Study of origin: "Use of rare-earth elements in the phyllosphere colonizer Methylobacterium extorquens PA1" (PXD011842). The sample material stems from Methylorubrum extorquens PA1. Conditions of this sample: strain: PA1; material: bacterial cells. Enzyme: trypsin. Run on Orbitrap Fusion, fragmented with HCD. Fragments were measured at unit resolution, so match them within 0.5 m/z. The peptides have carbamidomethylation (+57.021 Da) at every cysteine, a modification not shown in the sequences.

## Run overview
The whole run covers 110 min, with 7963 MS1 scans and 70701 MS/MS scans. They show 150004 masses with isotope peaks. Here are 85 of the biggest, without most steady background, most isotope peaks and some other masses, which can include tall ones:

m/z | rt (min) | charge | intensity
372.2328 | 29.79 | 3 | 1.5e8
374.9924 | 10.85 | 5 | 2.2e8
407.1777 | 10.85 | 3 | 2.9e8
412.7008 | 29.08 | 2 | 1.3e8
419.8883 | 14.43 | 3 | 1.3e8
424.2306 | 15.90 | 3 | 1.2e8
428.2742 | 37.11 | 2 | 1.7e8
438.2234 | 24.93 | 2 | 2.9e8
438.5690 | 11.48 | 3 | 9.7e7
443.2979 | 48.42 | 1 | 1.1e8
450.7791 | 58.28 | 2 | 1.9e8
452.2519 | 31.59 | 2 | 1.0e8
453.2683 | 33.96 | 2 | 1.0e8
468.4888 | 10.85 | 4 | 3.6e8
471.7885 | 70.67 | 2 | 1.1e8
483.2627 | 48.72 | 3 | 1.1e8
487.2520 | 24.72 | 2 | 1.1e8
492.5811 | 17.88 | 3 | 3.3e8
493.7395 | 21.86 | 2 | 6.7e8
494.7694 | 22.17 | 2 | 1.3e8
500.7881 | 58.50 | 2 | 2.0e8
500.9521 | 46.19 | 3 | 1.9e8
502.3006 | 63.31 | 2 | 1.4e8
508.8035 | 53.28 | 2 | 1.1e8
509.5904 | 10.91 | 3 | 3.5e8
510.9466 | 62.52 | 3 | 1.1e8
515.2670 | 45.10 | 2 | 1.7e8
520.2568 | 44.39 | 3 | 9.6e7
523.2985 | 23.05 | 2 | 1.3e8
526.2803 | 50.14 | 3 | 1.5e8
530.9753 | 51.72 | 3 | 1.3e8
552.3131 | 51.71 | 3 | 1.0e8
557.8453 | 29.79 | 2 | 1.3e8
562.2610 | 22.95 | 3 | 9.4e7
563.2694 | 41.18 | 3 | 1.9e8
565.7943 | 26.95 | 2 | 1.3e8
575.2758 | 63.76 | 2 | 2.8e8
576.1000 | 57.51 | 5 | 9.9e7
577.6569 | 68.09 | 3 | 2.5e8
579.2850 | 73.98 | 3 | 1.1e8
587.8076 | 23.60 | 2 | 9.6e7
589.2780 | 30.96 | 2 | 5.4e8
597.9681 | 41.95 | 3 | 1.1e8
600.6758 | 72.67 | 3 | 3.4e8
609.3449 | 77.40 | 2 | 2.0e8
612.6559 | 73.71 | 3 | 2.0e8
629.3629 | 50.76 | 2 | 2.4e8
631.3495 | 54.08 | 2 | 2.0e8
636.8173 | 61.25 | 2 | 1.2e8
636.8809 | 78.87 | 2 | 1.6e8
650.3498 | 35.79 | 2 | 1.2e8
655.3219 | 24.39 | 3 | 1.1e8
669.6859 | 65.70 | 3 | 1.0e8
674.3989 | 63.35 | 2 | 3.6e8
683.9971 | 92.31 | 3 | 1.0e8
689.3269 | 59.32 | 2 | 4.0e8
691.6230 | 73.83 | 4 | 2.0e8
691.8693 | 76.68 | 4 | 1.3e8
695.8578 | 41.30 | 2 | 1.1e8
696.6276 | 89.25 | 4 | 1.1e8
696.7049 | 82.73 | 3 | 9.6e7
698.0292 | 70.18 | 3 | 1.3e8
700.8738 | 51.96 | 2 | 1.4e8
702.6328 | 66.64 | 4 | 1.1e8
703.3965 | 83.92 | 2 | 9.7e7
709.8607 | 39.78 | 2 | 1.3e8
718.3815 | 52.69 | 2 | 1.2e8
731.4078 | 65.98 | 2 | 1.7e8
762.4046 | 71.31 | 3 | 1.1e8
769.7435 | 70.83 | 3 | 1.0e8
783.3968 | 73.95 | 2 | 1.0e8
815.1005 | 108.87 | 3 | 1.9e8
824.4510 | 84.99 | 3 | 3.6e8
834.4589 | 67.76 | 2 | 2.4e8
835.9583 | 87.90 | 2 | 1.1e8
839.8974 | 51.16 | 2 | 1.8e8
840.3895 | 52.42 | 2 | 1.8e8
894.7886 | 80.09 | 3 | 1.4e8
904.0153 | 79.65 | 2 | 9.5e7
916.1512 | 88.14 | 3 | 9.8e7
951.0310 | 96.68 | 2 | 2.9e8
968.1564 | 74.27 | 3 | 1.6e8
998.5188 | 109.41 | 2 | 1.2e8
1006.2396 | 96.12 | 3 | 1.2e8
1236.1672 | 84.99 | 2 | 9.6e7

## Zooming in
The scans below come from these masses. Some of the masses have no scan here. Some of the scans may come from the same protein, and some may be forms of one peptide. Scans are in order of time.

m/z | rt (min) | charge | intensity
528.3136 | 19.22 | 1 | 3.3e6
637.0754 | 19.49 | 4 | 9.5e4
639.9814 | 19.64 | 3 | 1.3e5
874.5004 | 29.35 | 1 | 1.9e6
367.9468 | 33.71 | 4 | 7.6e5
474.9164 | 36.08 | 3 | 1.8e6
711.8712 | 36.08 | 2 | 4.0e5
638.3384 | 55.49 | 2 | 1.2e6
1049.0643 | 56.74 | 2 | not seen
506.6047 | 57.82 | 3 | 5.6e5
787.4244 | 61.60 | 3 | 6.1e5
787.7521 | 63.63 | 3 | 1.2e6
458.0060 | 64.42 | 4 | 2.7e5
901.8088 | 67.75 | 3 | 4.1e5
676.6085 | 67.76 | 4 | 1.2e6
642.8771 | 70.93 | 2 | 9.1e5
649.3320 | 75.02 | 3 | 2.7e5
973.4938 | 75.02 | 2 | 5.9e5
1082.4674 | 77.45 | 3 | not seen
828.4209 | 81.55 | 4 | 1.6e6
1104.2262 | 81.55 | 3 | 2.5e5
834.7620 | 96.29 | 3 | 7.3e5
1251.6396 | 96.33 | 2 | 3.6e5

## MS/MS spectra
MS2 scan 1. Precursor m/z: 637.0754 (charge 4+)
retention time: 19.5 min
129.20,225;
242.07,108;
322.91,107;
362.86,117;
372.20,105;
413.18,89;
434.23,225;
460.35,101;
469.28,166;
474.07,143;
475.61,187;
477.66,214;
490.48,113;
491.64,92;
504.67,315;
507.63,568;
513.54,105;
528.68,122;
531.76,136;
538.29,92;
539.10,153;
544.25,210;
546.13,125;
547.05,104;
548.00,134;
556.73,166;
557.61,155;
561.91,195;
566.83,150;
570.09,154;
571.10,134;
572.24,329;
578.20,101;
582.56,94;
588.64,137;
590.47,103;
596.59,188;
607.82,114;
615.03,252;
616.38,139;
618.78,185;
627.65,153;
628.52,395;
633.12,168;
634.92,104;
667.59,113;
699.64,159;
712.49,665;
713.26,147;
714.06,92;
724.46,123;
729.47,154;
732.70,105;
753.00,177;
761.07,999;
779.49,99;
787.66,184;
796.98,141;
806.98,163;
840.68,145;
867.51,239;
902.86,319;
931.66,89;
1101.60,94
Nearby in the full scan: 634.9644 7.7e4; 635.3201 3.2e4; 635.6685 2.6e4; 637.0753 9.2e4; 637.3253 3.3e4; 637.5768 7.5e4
Matches: {"KGWQKNPDAPPPKPHPMGYQSGK": "secure"}
Peak labels:
ion	m/z
y(8)	867.51
y(10)	1101.60
y(13)(2+)	712.49
y(14)(2+)	761.07
y(14)(3+)	507.63
y(17)(2+)	902.86
b(3)	372.20
b(5)	628.52
b(9)(2+)	513.54
b(10)(2+)	561.91
y(1)-H2O	129.20
b(6)-H2O	724.46
y(21)(3+) or y(15)-H2O(2+)	787.66

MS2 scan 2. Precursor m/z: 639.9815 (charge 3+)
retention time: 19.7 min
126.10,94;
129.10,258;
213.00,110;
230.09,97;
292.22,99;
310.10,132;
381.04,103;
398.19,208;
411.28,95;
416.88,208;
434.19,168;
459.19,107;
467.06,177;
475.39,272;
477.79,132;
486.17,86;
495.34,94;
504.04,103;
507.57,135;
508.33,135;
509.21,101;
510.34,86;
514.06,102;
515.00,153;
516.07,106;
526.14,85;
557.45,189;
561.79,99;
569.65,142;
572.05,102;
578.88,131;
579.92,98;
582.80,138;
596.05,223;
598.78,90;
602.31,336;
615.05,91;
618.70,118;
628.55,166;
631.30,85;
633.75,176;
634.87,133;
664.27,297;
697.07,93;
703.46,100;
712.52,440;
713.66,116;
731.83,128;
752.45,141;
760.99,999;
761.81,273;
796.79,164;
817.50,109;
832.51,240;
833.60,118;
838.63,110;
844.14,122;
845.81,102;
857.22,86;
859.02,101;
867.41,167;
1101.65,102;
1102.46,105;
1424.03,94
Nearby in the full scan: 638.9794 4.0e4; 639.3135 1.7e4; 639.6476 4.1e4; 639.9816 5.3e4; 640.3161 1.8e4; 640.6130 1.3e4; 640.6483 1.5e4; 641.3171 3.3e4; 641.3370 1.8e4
Compared with scan 1, this peptide measures about 627.35 Da lighter. Shared peaks include scan 1's y(8), y(10), y(13)(2+) and y(14)(2+).
Matches: {"NPDAPPPKPHPMGYQSGK": "probable"}
Peak labels:
ion	m/z
y(8)	867.41
y(8)(2+)	434.19
y(10)	1101.65
y(12)(2+)	664.27
y(13)(2+)	712.52
y(13)(3+)	475.39
y(14)(2+)	760.99
y(15)(2+)	796.79
y(17)(3+)	602.31
b(4)	398.19
b(5)	495.34
b(8)	817.50
b(10)(2+)	526.14
y(1)-H2O	129.10
b(3)-NH3	310.10
b(12)-H2O(2+)	631.30

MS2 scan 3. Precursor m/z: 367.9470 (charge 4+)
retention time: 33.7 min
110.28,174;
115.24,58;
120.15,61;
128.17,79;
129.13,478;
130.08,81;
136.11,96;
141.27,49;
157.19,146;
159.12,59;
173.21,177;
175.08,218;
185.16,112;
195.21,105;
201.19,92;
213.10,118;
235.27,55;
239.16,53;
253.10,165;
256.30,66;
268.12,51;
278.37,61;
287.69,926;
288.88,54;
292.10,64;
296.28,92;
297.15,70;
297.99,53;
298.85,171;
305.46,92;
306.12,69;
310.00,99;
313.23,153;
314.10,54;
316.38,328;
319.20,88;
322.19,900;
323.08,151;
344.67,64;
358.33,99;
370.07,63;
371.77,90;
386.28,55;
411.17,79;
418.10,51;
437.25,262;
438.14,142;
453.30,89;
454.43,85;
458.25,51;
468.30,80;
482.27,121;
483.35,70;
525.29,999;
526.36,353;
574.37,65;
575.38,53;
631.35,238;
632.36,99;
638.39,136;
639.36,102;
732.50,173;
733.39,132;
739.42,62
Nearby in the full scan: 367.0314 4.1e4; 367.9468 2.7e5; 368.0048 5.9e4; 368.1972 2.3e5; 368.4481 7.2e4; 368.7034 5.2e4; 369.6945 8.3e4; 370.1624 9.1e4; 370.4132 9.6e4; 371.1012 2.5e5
Matches: {"GVRPDIVTGHDFR": "secure"}
Peak labels:
ion	m/z
y(1)	175.08
y(2)	322.19
y(3)	437.25
y(4)(2+)	287.69
y(5)	631.35
y(5)(2+)	316.38
y(6)	732.50
b(3)	313.23
b(5)	525.29
b(6)	638.39
a(2)	129.13
F immonium	120.15
b(5) M+1	526.36
y(5) M+1	632.36

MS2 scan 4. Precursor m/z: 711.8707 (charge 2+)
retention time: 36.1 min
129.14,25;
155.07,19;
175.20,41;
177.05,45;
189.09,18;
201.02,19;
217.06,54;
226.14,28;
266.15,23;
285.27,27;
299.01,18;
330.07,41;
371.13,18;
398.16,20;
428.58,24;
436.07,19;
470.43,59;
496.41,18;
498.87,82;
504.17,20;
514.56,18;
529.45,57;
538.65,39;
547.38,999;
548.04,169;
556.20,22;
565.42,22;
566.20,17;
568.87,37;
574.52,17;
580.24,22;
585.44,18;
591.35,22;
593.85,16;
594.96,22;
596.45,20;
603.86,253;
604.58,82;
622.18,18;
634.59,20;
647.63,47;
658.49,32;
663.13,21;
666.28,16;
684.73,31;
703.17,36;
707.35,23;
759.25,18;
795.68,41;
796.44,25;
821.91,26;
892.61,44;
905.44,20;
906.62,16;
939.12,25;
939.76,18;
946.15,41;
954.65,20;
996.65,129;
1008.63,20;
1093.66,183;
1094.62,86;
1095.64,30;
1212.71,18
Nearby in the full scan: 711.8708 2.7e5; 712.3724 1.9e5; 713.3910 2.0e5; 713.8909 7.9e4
Matches: {"TDLPGGSHEQLIR": "secure"}
Peak labels:
ion	m/z
y(1)	175.20
y(4)	529.45
y(5)	658.49
y(8)(2+)	470.43
y(9)	996.65
y(9)(2+)	498.87
y(10)	1093.66
y(10)(2+)	547.38
y(11)(2+)	603.86
b(2)	217.06
y(10) M+1	1094.62

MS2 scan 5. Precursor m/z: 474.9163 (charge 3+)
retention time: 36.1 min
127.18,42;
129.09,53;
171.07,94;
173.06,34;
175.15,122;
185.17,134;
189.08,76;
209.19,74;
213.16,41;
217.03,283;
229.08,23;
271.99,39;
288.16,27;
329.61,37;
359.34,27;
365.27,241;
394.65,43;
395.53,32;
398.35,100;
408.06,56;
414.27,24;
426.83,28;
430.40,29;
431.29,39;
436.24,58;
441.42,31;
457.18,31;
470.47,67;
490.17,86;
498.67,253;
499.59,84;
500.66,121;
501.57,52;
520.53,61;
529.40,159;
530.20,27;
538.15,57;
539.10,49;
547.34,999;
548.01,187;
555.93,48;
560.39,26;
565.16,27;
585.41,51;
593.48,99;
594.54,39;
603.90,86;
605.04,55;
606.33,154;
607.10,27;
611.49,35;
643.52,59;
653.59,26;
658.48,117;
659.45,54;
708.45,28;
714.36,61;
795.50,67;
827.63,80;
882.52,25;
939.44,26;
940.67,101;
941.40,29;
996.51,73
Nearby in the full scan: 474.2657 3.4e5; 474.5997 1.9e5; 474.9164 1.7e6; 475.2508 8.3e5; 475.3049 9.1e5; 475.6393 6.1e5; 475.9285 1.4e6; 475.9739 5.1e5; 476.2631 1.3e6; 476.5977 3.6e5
The same neutral mass as scan 4, in a different charge state and at about the same time. Recurring here: that scan's y(1), y(4), y(5), y(8)(2+), y(9), y(9)(2+), y(10)(2+) and y(11)(2+).
Matches: {"TDLPGGSHEQLIR": "secure"}
Peak labels:
ion	m/z
y(1)	175.15
y(2)	288.16
y(4)	529.40
y(5)	658.48
y(6)	795.50
y(6)(2+)	398.35
y(7)	882.52
y(8)(2+)	470.47
y(9)	996.51
y(9)(2+)	498.67
y(10)(2+)	547.34
y(10)(3+)	365.27
y(11)(2+)	603.90
b(2)	217.03
a(2)	189.08
y(5) M+1	659.45

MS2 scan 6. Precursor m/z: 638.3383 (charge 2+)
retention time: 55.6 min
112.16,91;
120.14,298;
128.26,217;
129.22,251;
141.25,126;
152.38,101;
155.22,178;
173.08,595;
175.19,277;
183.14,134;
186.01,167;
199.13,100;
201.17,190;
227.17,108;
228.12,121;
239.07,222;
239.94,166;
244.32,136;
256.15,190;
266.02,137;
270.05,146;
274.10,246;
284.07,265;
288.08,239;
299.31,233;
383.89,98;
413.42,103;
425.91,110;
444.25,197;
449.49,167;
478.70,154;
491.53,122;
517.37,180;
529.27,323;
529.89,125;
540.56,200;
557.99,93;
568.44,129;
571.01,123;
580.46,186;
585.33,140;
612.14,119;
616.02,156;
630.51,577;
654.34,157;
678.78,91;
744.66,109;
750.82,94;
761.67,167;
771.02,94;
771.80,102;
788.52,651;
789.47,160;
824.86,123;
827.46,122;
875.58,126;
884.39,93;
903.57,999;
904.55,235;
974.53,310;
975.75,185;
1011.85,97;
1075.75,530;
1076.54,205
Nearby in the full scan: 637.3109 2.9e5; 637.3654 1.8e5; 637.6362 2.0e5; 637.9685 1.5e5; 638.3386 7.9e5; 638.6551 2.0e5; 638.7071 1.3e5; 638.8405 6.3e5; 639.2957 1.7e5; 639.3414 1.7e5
Matches: {"VTTADGTWGLVR": "secure"}
Peak labels:
ion	m/z
y(1)	175.19
y(4)	444.25
y(5)	630.51
y(7)	788.52
y(8)	903.57
y(9)	974.53
y(10)	1075.75
b(2)	201.17
b(2)-H2O	183.14
a(2)	173.08
a(6)	517.37
y(2) or a(3)	274.10
y(7) M+1	789.47
y(8) M+1	904.55

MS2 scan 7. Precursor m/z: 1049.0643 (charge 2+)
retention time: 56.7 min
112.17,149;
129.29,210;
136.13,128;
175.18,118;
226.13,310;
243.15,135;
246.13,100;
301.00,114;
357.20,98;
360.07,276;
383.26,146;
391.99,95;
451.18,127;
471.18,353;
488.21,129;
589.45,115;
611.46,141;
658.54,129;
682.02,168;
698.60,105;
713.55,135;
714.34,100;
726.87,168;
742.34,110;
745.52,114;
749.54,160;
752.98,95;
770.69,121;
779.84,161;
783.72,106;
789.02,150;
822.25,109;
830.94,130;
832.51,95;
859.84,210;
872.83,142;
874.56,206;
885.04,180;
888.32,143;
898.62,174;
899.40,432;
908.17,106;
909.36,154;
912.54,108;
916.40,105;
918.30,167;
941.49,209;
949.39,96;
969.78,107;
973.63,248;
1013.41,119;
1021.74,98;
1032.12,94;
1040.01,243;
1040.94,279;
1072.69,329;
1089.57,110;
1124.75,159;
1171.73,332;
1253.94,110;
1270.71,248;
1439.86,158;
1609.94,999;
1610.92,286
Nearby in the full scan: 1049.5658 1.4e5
Matches: {"ASSNKPELVVVVESPVSEAR": "secure"}
Peak labels:
ion	m/z
y(1)	175.18
y(6)	658.54
y(7)	745.52
y(8)	874.56
y(9)	973.63
y(10)	1072.69
y(11)	1171.73
y(12)	1270.71
y(15)	1609.94
b(5)	488.21
b(11)	1124.75
b(14)	1439.86
y(3)-H2O	357.20
b(5)-NH3	471.18
a(9)	898.62
b(3) or y(2)	246.13
prec-H2O(2+)	1040.01
y(15) M+1	1610.92

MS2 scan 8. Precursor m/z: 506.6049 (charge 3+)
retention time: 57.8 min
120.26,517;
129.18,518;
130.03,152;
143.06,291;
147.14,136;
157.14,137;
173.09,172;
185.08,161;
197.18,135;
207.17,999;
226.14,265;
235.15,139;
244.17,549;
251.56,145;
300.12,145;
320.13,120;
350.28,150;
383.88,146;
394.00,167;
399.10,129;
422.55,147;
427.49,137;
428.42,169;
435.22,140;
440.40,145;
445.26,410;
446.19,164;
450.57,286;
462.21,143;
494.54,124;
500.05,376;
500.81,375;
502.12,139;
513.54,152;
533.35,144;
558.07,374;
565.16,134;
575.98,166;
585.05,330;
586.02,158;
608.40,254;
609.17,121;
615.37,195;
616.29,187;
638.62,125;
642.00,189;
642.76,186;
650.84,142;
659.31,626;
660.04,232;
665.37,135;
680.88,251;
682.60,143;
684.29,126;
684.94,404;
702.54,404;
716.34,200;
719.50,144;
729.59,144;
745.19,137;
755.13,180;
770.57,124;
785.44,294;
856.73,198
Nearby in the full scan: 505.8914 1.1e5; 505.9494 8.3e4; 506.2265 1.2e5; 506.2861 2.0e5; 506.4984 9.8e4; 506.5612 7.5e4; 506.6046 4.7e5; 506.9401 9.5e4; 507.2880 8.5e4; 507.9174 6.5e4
Matches: {"SFDPSKAFPTPVPK": "secure"}
Peak labels:
ion	m/z
y(1)	147.14
y(2)	244.17
y(4)	440.40
y(7)	785.44
y(11)(2+)	585.05
b(2)	235.15
b(3)	350.28
y(1)-H2O	129.18
y(2)-H2O	226.14
a(2)	207.17
F immonium	120.26

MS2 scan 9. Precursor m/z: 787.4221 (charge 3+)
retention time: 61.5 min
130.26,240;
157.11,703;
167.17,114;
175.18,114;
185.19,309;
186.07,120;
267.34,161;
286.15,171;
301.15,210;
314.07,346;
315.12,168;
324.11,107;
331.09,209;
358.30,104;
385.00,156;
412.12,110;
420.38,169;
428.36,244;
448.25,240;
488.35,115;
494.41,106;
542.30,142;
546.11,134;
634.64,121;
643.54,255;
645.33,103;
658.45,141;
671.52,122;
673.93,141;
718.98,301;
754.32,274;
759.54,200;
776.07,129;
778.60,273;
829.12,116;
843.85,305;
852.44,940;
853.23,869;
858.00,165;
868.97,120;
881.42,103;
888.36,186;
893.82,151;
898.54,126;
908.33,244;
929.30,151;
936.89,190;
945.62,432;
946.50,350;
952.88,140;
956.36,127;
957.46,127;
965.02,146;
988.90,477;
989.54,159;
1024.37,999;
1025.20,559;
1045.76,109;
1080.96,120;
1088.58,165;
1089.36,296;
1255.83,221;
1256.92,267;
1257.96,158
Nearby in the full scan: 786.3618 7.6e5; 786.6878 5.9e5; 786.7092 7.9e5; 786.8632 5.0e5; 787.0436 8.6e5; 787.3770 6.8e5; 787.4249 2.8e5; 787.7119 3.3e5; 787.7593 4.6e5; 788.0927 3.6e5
Matches: {"ALEASGEPVGGHPITSLVTVNGVR": "probable"}
Peak labels:
ion	m/z
y(1)	175.18
y(3)	331.09
y(6)	645.33
y(10)	1045.76
y(12)	1255.83
y(15)(2+)	754.32
y(17)(2+)	852.44
y(20)(2+)	988.90
y(21)(2+)	1024.37
y(22)(2+)	1088.58
b(2)	185.19
b(3)	314.07
b(4)	385.00
b(2)-H2O	167.17
a(3)	286.15
a(2) or y(1)-H2O	157.11
b(14)(2+) or b(7)	658.45

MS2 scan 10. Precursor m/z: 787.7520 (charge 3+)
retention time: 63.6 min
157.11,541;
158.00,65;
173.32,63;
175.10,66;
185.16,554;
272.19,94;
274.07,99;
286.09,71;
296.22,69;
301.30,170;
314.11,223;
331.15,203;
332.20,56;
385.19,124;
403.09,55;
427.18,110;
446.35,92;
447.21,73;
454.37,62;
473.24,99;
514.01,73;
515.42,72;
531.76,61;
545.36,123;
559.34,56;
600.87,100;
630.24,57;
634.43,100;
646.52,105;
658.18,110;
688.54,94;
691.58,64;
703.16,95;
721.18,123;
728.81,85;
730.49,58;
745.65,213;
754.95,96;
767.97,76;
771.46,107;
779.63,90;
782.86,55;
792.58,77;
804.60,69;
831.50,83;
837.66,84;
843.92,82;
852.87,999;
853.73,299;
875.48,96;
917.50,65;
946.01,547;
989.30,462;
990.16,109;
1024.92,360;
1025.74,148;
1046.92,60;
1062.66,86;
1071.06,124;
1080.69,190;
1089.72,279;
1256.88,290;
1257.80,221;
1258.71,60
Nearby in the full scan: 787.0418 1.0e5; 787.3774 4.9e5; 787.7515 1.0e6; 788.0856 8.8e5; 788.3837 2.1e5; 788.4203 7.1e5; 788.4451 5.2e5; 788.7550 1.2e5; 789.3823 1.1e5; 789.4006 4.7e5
Against scan 9, this peptide measures about 0.99 Da heavier. Shared peaks include that scan's b(2), b(3), b(4), y(1), y(3), y(17)(2+) and y(20)(2+).
Matches: {"ALEASGEPVGGHPITSLVTVN(deam)GVR": "secure"}
Peak labels:
ion	m/z
y(1)	175.10
y(2)	274.07
y(3)	331.15
y(4)	446.35
y(5)	545.36
y(6)	646.52
y(12)	1256.88
y(17)(2+)	852.87
y(19)(2+)	946.01
y(20)(2+)	989.30
y(21)(2+)	1024.92
b(2)	185.16
b(3)	314.11
b(4)	385.19
y(13)-H2O(2+)	688.54
b(3)-H2O	296.22
b(5)-H2O	454.37
a(3)	286.09
a(2) or y(1)-H2O	157.11
b(7) or b(14)(2+)	658.18
y(7) or y(15)-H2O(2+)	745.65
y(12) M+1	1257.80

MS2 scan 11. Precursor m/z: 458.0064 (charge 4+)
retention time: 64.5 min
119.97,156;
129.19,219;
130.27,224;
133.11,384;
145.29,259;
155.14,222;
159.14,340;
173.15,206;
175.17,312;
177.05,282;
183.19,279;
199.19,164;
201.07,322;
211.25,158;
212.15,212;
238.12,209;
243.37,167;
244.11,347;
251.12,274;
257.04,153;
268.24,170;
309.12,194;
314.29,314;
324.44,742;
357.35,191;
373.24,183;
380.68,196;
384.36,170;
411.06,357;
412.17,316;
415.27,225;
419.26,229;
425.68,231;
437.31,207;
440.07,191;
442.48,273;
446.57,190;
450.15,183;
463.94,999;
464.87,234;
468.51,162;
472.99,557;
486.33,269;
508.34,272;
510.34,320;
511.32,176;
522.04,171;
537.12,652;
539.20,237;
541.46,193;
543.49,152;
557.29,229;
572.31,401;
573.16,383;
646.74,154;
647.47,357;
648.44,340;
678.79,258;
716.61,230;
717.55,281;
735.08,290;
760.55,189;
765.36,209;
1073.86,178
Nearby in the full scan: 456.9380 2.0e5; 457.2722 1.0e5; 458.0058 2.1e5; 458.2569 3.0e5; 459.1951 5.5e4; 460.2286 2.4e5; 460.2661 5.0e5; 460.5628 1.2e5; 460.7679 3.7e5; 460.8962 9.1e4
Matches: {"TAAEIAEAGAALIHVHVR": "secure"}
Peak labels:
ion	m/z
y(1)	175.17
y(4)	510.34
y(5)	647.47
y(5)(2+)	324.44
y(6)	760.55
y(7)(2+)	437.31
y(8)(2+)	472.99
y(9)(2+)	508.34
y(10)(2+)	537.12
y(11)(2+)	572.31
b(2)	173.15
b(3)	244.11
b(4)	373.24
b(5)	486.33
b(6)	557.29
b(2)-H2O	155.14

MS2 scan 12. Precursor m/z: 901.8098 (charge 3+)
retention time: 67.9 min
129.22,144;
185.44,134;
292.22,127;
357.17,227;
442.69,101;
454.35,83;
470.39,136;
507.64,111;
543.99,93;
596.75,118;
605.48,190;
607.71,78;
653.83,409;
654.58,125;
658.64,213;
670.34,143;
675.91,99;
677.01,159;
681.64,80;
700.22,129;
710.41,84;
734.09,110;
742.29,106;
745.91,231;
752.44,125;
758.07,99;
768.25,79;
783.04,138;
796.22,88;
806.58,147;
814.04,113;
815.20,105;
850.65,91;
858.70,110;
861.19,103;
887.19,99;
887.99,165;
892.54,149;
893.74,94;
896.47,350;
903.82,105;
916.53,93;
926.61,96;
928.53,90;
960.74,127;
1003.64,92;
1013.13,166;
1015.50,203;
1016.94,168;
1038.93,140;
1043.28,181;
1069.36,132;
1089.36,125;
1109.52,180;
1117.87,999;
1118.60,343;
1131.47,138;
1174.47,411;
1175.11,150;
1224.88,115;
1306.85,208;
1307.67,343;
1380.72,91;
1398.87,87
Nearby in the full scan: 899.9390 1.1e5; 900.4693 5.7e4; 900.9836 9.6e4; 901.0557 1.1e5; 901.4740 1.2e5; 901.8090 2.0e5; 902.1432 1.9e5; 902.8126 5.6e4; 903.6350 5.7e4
Matches: {"EKVLPLGDDVAFIPGHGPTGTLGQER": "probable"}
Peak labels:
ion	m/z
y(10)	1015.50
y(12)(2+)	605.48
y(13)(2+)	653.83
y(14)(2+)	710.41
y(18)(2+)	926.61
y(21)(2+)	1069.36
y(22)(2+)	1117.87
y(23)(2+)	1174.47
b(3)	357.17
b(4)	470.39
y(7)-H2O	742.29
y(20)-H2O(2+)	1003.64
b(15)-NH3(2+)	768.25

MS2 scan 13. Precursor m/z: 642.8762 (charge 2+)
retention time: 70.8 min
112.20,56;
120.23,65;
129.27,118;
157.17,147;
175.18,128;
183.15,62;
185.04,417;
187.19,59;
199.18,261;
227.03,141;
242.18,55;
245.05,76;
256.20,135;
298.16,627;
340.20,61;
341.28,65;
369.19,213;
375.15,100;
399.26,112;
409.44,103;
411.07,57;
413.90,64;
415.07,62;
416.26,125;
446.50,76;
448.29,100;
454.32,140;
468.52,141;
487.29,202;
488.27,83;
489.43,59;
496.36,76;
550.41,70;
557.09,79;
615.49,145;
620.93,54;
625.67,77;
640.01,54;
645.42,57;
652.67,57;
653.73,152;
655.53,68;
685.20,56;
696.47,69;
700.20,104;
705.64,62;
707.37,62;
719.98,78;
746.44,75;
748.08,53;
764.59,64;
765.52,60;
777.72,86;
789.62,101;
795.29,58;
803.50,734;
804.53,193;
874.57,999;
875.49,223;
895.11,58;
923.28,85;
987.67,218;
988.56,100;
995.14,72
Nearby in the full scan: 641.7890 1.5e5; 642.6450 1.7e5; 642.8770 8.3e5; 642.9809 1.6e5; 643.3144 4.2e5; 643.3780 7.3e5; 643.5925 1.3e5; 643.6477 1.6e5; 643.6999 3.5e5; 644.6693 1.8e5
Matches: {"LALIAGMQAAGLR": "secure"}
Peak labels:
ion	m/z
y(1)	175.18
y(4)	416.26
y(5)	487.29
y(6)	615.49
y(7)	746.44
y(8)	803.50
y(9)	874.57
y(10)	987.67
b(2)	185.04
b(3)	298.16
y(4)-NH3	399.26
a(5)	454.32
a(2) or y(1)-H2O	157.17
y(5) M+1	488.27
y(8) M+1	804.53
y(9) M+1	875.49
y(10) M+1	988.56

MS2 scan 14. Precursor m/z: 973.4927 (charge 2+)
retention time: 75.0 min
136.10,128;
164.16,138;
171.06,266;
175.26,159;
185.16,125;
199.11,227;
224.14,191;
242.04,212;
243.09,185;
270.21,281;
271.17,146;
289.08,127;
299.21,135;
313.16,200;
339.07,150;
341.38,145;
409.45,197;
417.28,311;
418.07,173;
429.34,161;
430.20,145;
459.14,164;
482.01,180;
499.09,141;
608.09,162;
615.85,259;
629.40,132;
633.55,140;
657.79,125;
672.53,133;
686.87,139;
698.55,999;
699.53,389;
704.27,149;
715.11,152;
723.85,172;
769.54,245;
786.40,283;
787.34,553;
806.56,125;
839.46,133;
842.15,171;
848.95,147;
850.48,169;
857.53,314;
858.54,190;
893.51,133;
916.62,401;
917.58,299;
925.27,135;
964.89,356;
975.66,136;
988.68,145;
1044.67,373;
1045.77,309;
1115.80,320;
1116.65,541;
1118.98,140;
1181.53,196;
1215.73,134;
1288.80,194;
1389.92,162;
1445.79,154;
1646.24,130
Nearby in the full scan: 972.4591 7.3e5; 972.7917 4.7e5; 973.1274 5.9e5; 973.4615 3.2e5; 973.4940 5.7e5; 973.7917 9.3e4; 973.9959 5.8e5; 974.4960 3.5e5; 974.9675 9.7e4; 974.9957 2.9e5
Matches: {"VVAACGN(deam)GTAGAFAPALLER": "probable"}
Peak labels:
ion	m/z
y(1)	175.26
y(3)	417.28
y(6)	698.55
y(7)	769.54
y(8)	916.62
y(10)	1044.67
y(11)	1115.80
y(15)	1445.79
b(2)	199.11
b(3)	270.21
b(4)	341.38
prec-H2O(2+)	964.89
y(6) M+1	699.53
y(8) M+1	917.58
y(10) M+1	1045.77

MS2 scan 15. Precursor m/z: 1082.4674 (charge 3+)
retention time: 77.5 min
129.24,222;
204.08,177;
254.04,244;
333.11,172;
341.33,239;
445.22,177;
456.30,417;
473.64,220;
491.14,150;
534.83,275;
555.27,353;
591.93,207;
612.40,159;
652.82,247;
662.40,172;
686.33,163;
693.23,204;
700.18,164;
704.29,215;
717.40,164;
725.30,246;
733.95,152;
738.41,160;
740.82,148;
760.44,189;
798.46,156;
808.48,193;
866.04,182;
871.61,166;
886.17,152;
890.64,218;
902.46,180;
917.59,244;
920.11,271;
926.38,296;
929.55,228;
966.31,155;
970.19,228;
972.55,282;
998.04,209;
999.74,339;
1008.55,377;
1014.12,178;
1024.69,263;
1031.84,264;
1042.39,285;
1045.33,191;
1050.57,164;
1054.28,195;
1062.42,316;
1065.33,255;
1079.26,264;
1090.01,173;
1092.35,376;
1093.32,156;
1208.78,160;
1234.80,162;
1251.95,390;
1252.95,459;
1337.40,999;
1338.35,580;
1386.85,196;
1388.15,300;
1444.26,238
Matches: {"ETGADVGLGFDGDGDRCGVVDDEGEEIFADK at M+1": "outside chance"}
Peak labels:
ion	m/z
y(3)	333.11
y(16)(2+)	920.11
y(20)(2+)	1092.35
y(23)(2+)	1251.95
b(11)	1062.42
b(18)(2+)	890.64
b(5)-H2O	456.30
b(6)-H2O	555.27
b(8)-H2O	725.30
b(25)-H2O(2+)	1252.95

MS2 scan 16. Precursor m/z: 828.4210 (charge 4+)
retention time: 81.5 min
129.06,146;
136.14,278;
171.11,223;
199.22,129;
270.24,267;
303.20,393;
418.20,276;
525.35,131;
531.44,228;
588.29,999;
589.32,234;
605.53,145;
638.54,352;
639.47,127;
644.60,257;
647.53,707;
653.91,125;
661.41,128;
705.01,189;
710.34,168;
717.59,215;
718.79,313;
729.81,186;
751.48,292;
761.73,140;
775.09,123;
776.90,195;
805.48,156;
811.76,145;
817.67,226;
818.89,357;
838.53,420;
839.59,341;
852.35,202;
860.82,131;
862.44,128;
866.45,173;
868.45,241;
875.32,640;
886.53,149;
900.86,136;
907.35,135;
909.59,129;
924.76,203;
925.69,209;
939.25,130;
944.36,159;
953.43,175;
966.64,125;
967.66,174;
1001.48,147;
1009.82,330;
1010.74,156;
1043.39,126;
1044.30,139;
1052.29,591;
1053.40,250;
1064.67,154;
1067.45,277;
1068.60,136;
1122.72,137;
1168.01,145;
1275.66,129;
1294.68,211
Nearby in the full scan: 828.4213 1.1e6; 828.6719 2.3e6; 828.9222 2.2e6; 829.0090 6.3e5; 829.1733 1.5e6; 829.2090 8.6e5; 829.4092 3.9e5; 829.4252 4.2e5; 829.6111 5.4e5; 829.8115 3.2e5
Matches: {"LGVPVEGPHEADKFLLDSLPETGASYGIDGAR": "probable"}
Peak labels:
ion	m/z
y(3)	303.20
y(4)	418.20
y(5)	531.44
y(6)	588.29
y(7)	751.48
y(8)	838.53
y(11)	1067.45
y(13)(2+)	647.53
b(2)	171.11
b(3)	270.24
b(9)	886.53
b(19)(2+)	1009.82
b(21)(2+)	1122.72
y(13)-H2O	1275.66
b(9)-H2O	868.45
Y immonium	136.14
y(6) M+1	589.32

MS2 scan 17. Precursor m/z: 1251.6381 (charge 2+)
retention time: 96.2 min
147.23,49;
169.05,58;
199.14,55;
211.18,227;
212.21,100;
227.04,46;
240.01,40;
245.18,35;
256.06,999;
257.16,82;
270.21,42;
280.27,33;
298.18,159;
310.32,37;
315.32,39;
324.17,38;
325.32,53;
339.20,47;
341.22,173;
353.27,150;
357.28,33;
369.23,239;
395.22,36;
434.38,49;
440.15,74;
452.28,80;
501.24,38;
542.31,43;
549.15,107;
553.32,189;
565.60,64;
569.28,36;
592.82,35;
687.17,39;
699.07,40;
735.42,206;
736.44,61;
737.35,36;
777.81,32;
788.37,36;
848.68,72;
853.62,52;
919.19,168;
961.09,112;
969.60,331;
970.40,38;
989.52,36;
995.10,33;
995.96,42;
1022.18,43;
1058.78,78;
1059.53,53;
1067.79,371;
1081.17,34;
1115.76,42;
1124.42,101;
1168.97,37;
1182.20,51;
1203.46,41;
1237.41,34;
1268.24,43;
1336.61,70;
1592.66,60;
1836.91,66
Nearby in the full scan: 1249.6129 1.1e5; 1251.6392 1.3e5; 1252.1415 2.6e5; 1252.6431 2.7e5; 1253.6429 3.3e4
Matches: {"AAIIPVTPFQQNCTLIWDDATK": "secure"}
Peak labels:
ion	m/z
y(1)	147.23
y(4)	434.38
y(5)	549.15
y(11)	1336.61
y(13)	1592.66
y(15)	1836.91
y(15)(2+)	919.19
y(16)(2+)	969.60
y(18)(2+)	1067.79
y(19)(2+)	1124.42
b(3)	256.06
b(4)	369.23
b(6)	565.60
a(4)	341.22
y(6) or a(8)	735.42

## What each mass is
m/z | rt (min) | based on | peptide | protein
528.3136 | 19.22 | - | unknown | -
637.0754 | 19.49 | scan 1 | KGWQKNPDAPPPKPHPMGYQSGK | Uncharacterized protein (A0AAX3WN56)
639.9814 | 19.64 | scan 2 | NPDAPPPKPHPMGYQSGK | Uncharacterized protein (A0AAX3WN56)
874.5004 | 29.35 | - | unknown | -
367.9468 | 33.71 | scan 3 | GVRPDIVTGHDFR | Phosphomannomutase/phosphoglucomutase (A0AAX3WEF5)
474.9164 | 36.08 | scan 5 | TDLPGGSHEQLIR | Uncharacterized protein (A0A1S1P4N7)
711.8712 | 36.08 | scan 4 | TDLPGGSHEQLIR | Uncharacterized protein (A0A1S1P4N7)
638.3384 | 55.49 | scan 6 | VTTADGTWGLVR | Phosphomannomutase/phosphoglucomutase (A0AAX3WEF5)
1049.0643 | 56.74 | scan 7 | ASSNKPELVVVVESPVSEAR | Phosphomannomutase/phosphoglucomutase (A0AAX3WEF5)
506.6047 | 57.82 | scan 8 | SFDPSKAFPTPVPK | a variant or close relative of Phosphomannomutase/phosphoglucomutase (A0AAX3WEF5)
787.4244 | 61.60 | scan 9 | ALEASGEPVGGHPITSLVTVNGVR | Phosphomannomutase/phosphoglucomutase (A0AAX3WEF5)
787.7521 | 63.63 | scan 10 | ALEASGEPVGGHPITSLVTVN(deam)GVR | Phosphomannomutase/phosphoglucomutase (A0AAX3WEF5)
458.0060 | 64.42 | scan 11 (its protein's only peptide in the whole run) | TAAEIAEAGAALIHVHVR | 3-keto-5-aminohexanoate cleavage protein (A0A2N9AVS6) (rests on one peptide)
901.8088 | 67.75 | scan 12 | EKVLPLGDDVAFIPGHGPTGTLGQER | Uncharacterized protein (A0A1S1P4N7)
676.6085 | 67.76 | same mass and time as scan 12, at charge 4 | EKVLPLGDDVAFIPGHGPTGTLGQER | Uncharacterized protein (A0A1S1P4N7)
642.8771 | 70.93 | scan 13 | LALIAGMQAAGLR | Phosphomannomutase/phosphoglucomutase (A0AAX3WEF5)
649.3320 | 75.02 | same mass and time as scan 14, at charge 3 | VVAACGN(deam)GTAGAFAPALLER | Phosphomannomutase/phosphoglucomutase (A0AAX3WEF5)
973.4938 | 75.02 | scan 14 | VVAACGN(deam)GTAGAFAPALLER | Phosphomannomutase/phosphoglucomutase (A0AAX3WEF5)
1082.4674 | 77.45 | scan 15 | ETGADVGLGFDGDGDRCGVVDDEGEEIFADK at M+1 (only a guess) | Phosphomannomutase/phosphoglucomutase (A0AAX3WEF5), if the peptide is right
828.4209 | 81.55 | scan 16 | LGVPVEGPHEADKFLLDSLPETGASYGIDGAR | Uncharacterized protein (A0A1S1P4N7)
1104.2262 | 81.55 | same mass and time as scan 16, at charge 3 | LGVPVEGPHEADKFLLDSLPETGASYGIDGAR | Uncharacterized protein (A0A1S1P4N7)
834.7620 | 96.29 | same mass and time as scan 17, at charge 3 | AAIIPVTPFQQNCTLIWDDATK | Uncharacterized protein (A0A1S1P4N7)
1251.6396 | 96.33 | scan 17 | AAIIPVTPFQQNCTLIWDDATK | Uncharacterized protein (A0A1S1P4N7)

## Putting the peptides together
- Scans 1 and 2: 2 peptides of Uncharacterized protein (KEC54_25970, A0AAX3WN56, Methylorubrum extorquens). These scans cover residues 104-126 of its 137 residues.
- Scans 3, 6, 7, 8, 9, 10, 13 and 14: 7 peptides of Phosphomannomutase/phosphoglucomutase (KEC54_23145, A0AAX3WEF5, Methylorubrum extorquens) or of its close relatives. Scan 15 may belong here too.
- Scans 4, 5, 12, 16 and 17: 4 peptides of Uncharacterized protein (BK022_23085, A0A1S1P4N7, Methylorubrum extorquens). These scans cover residues 7-28, 76-107, 165-177 and 181-206 of its 214 residues.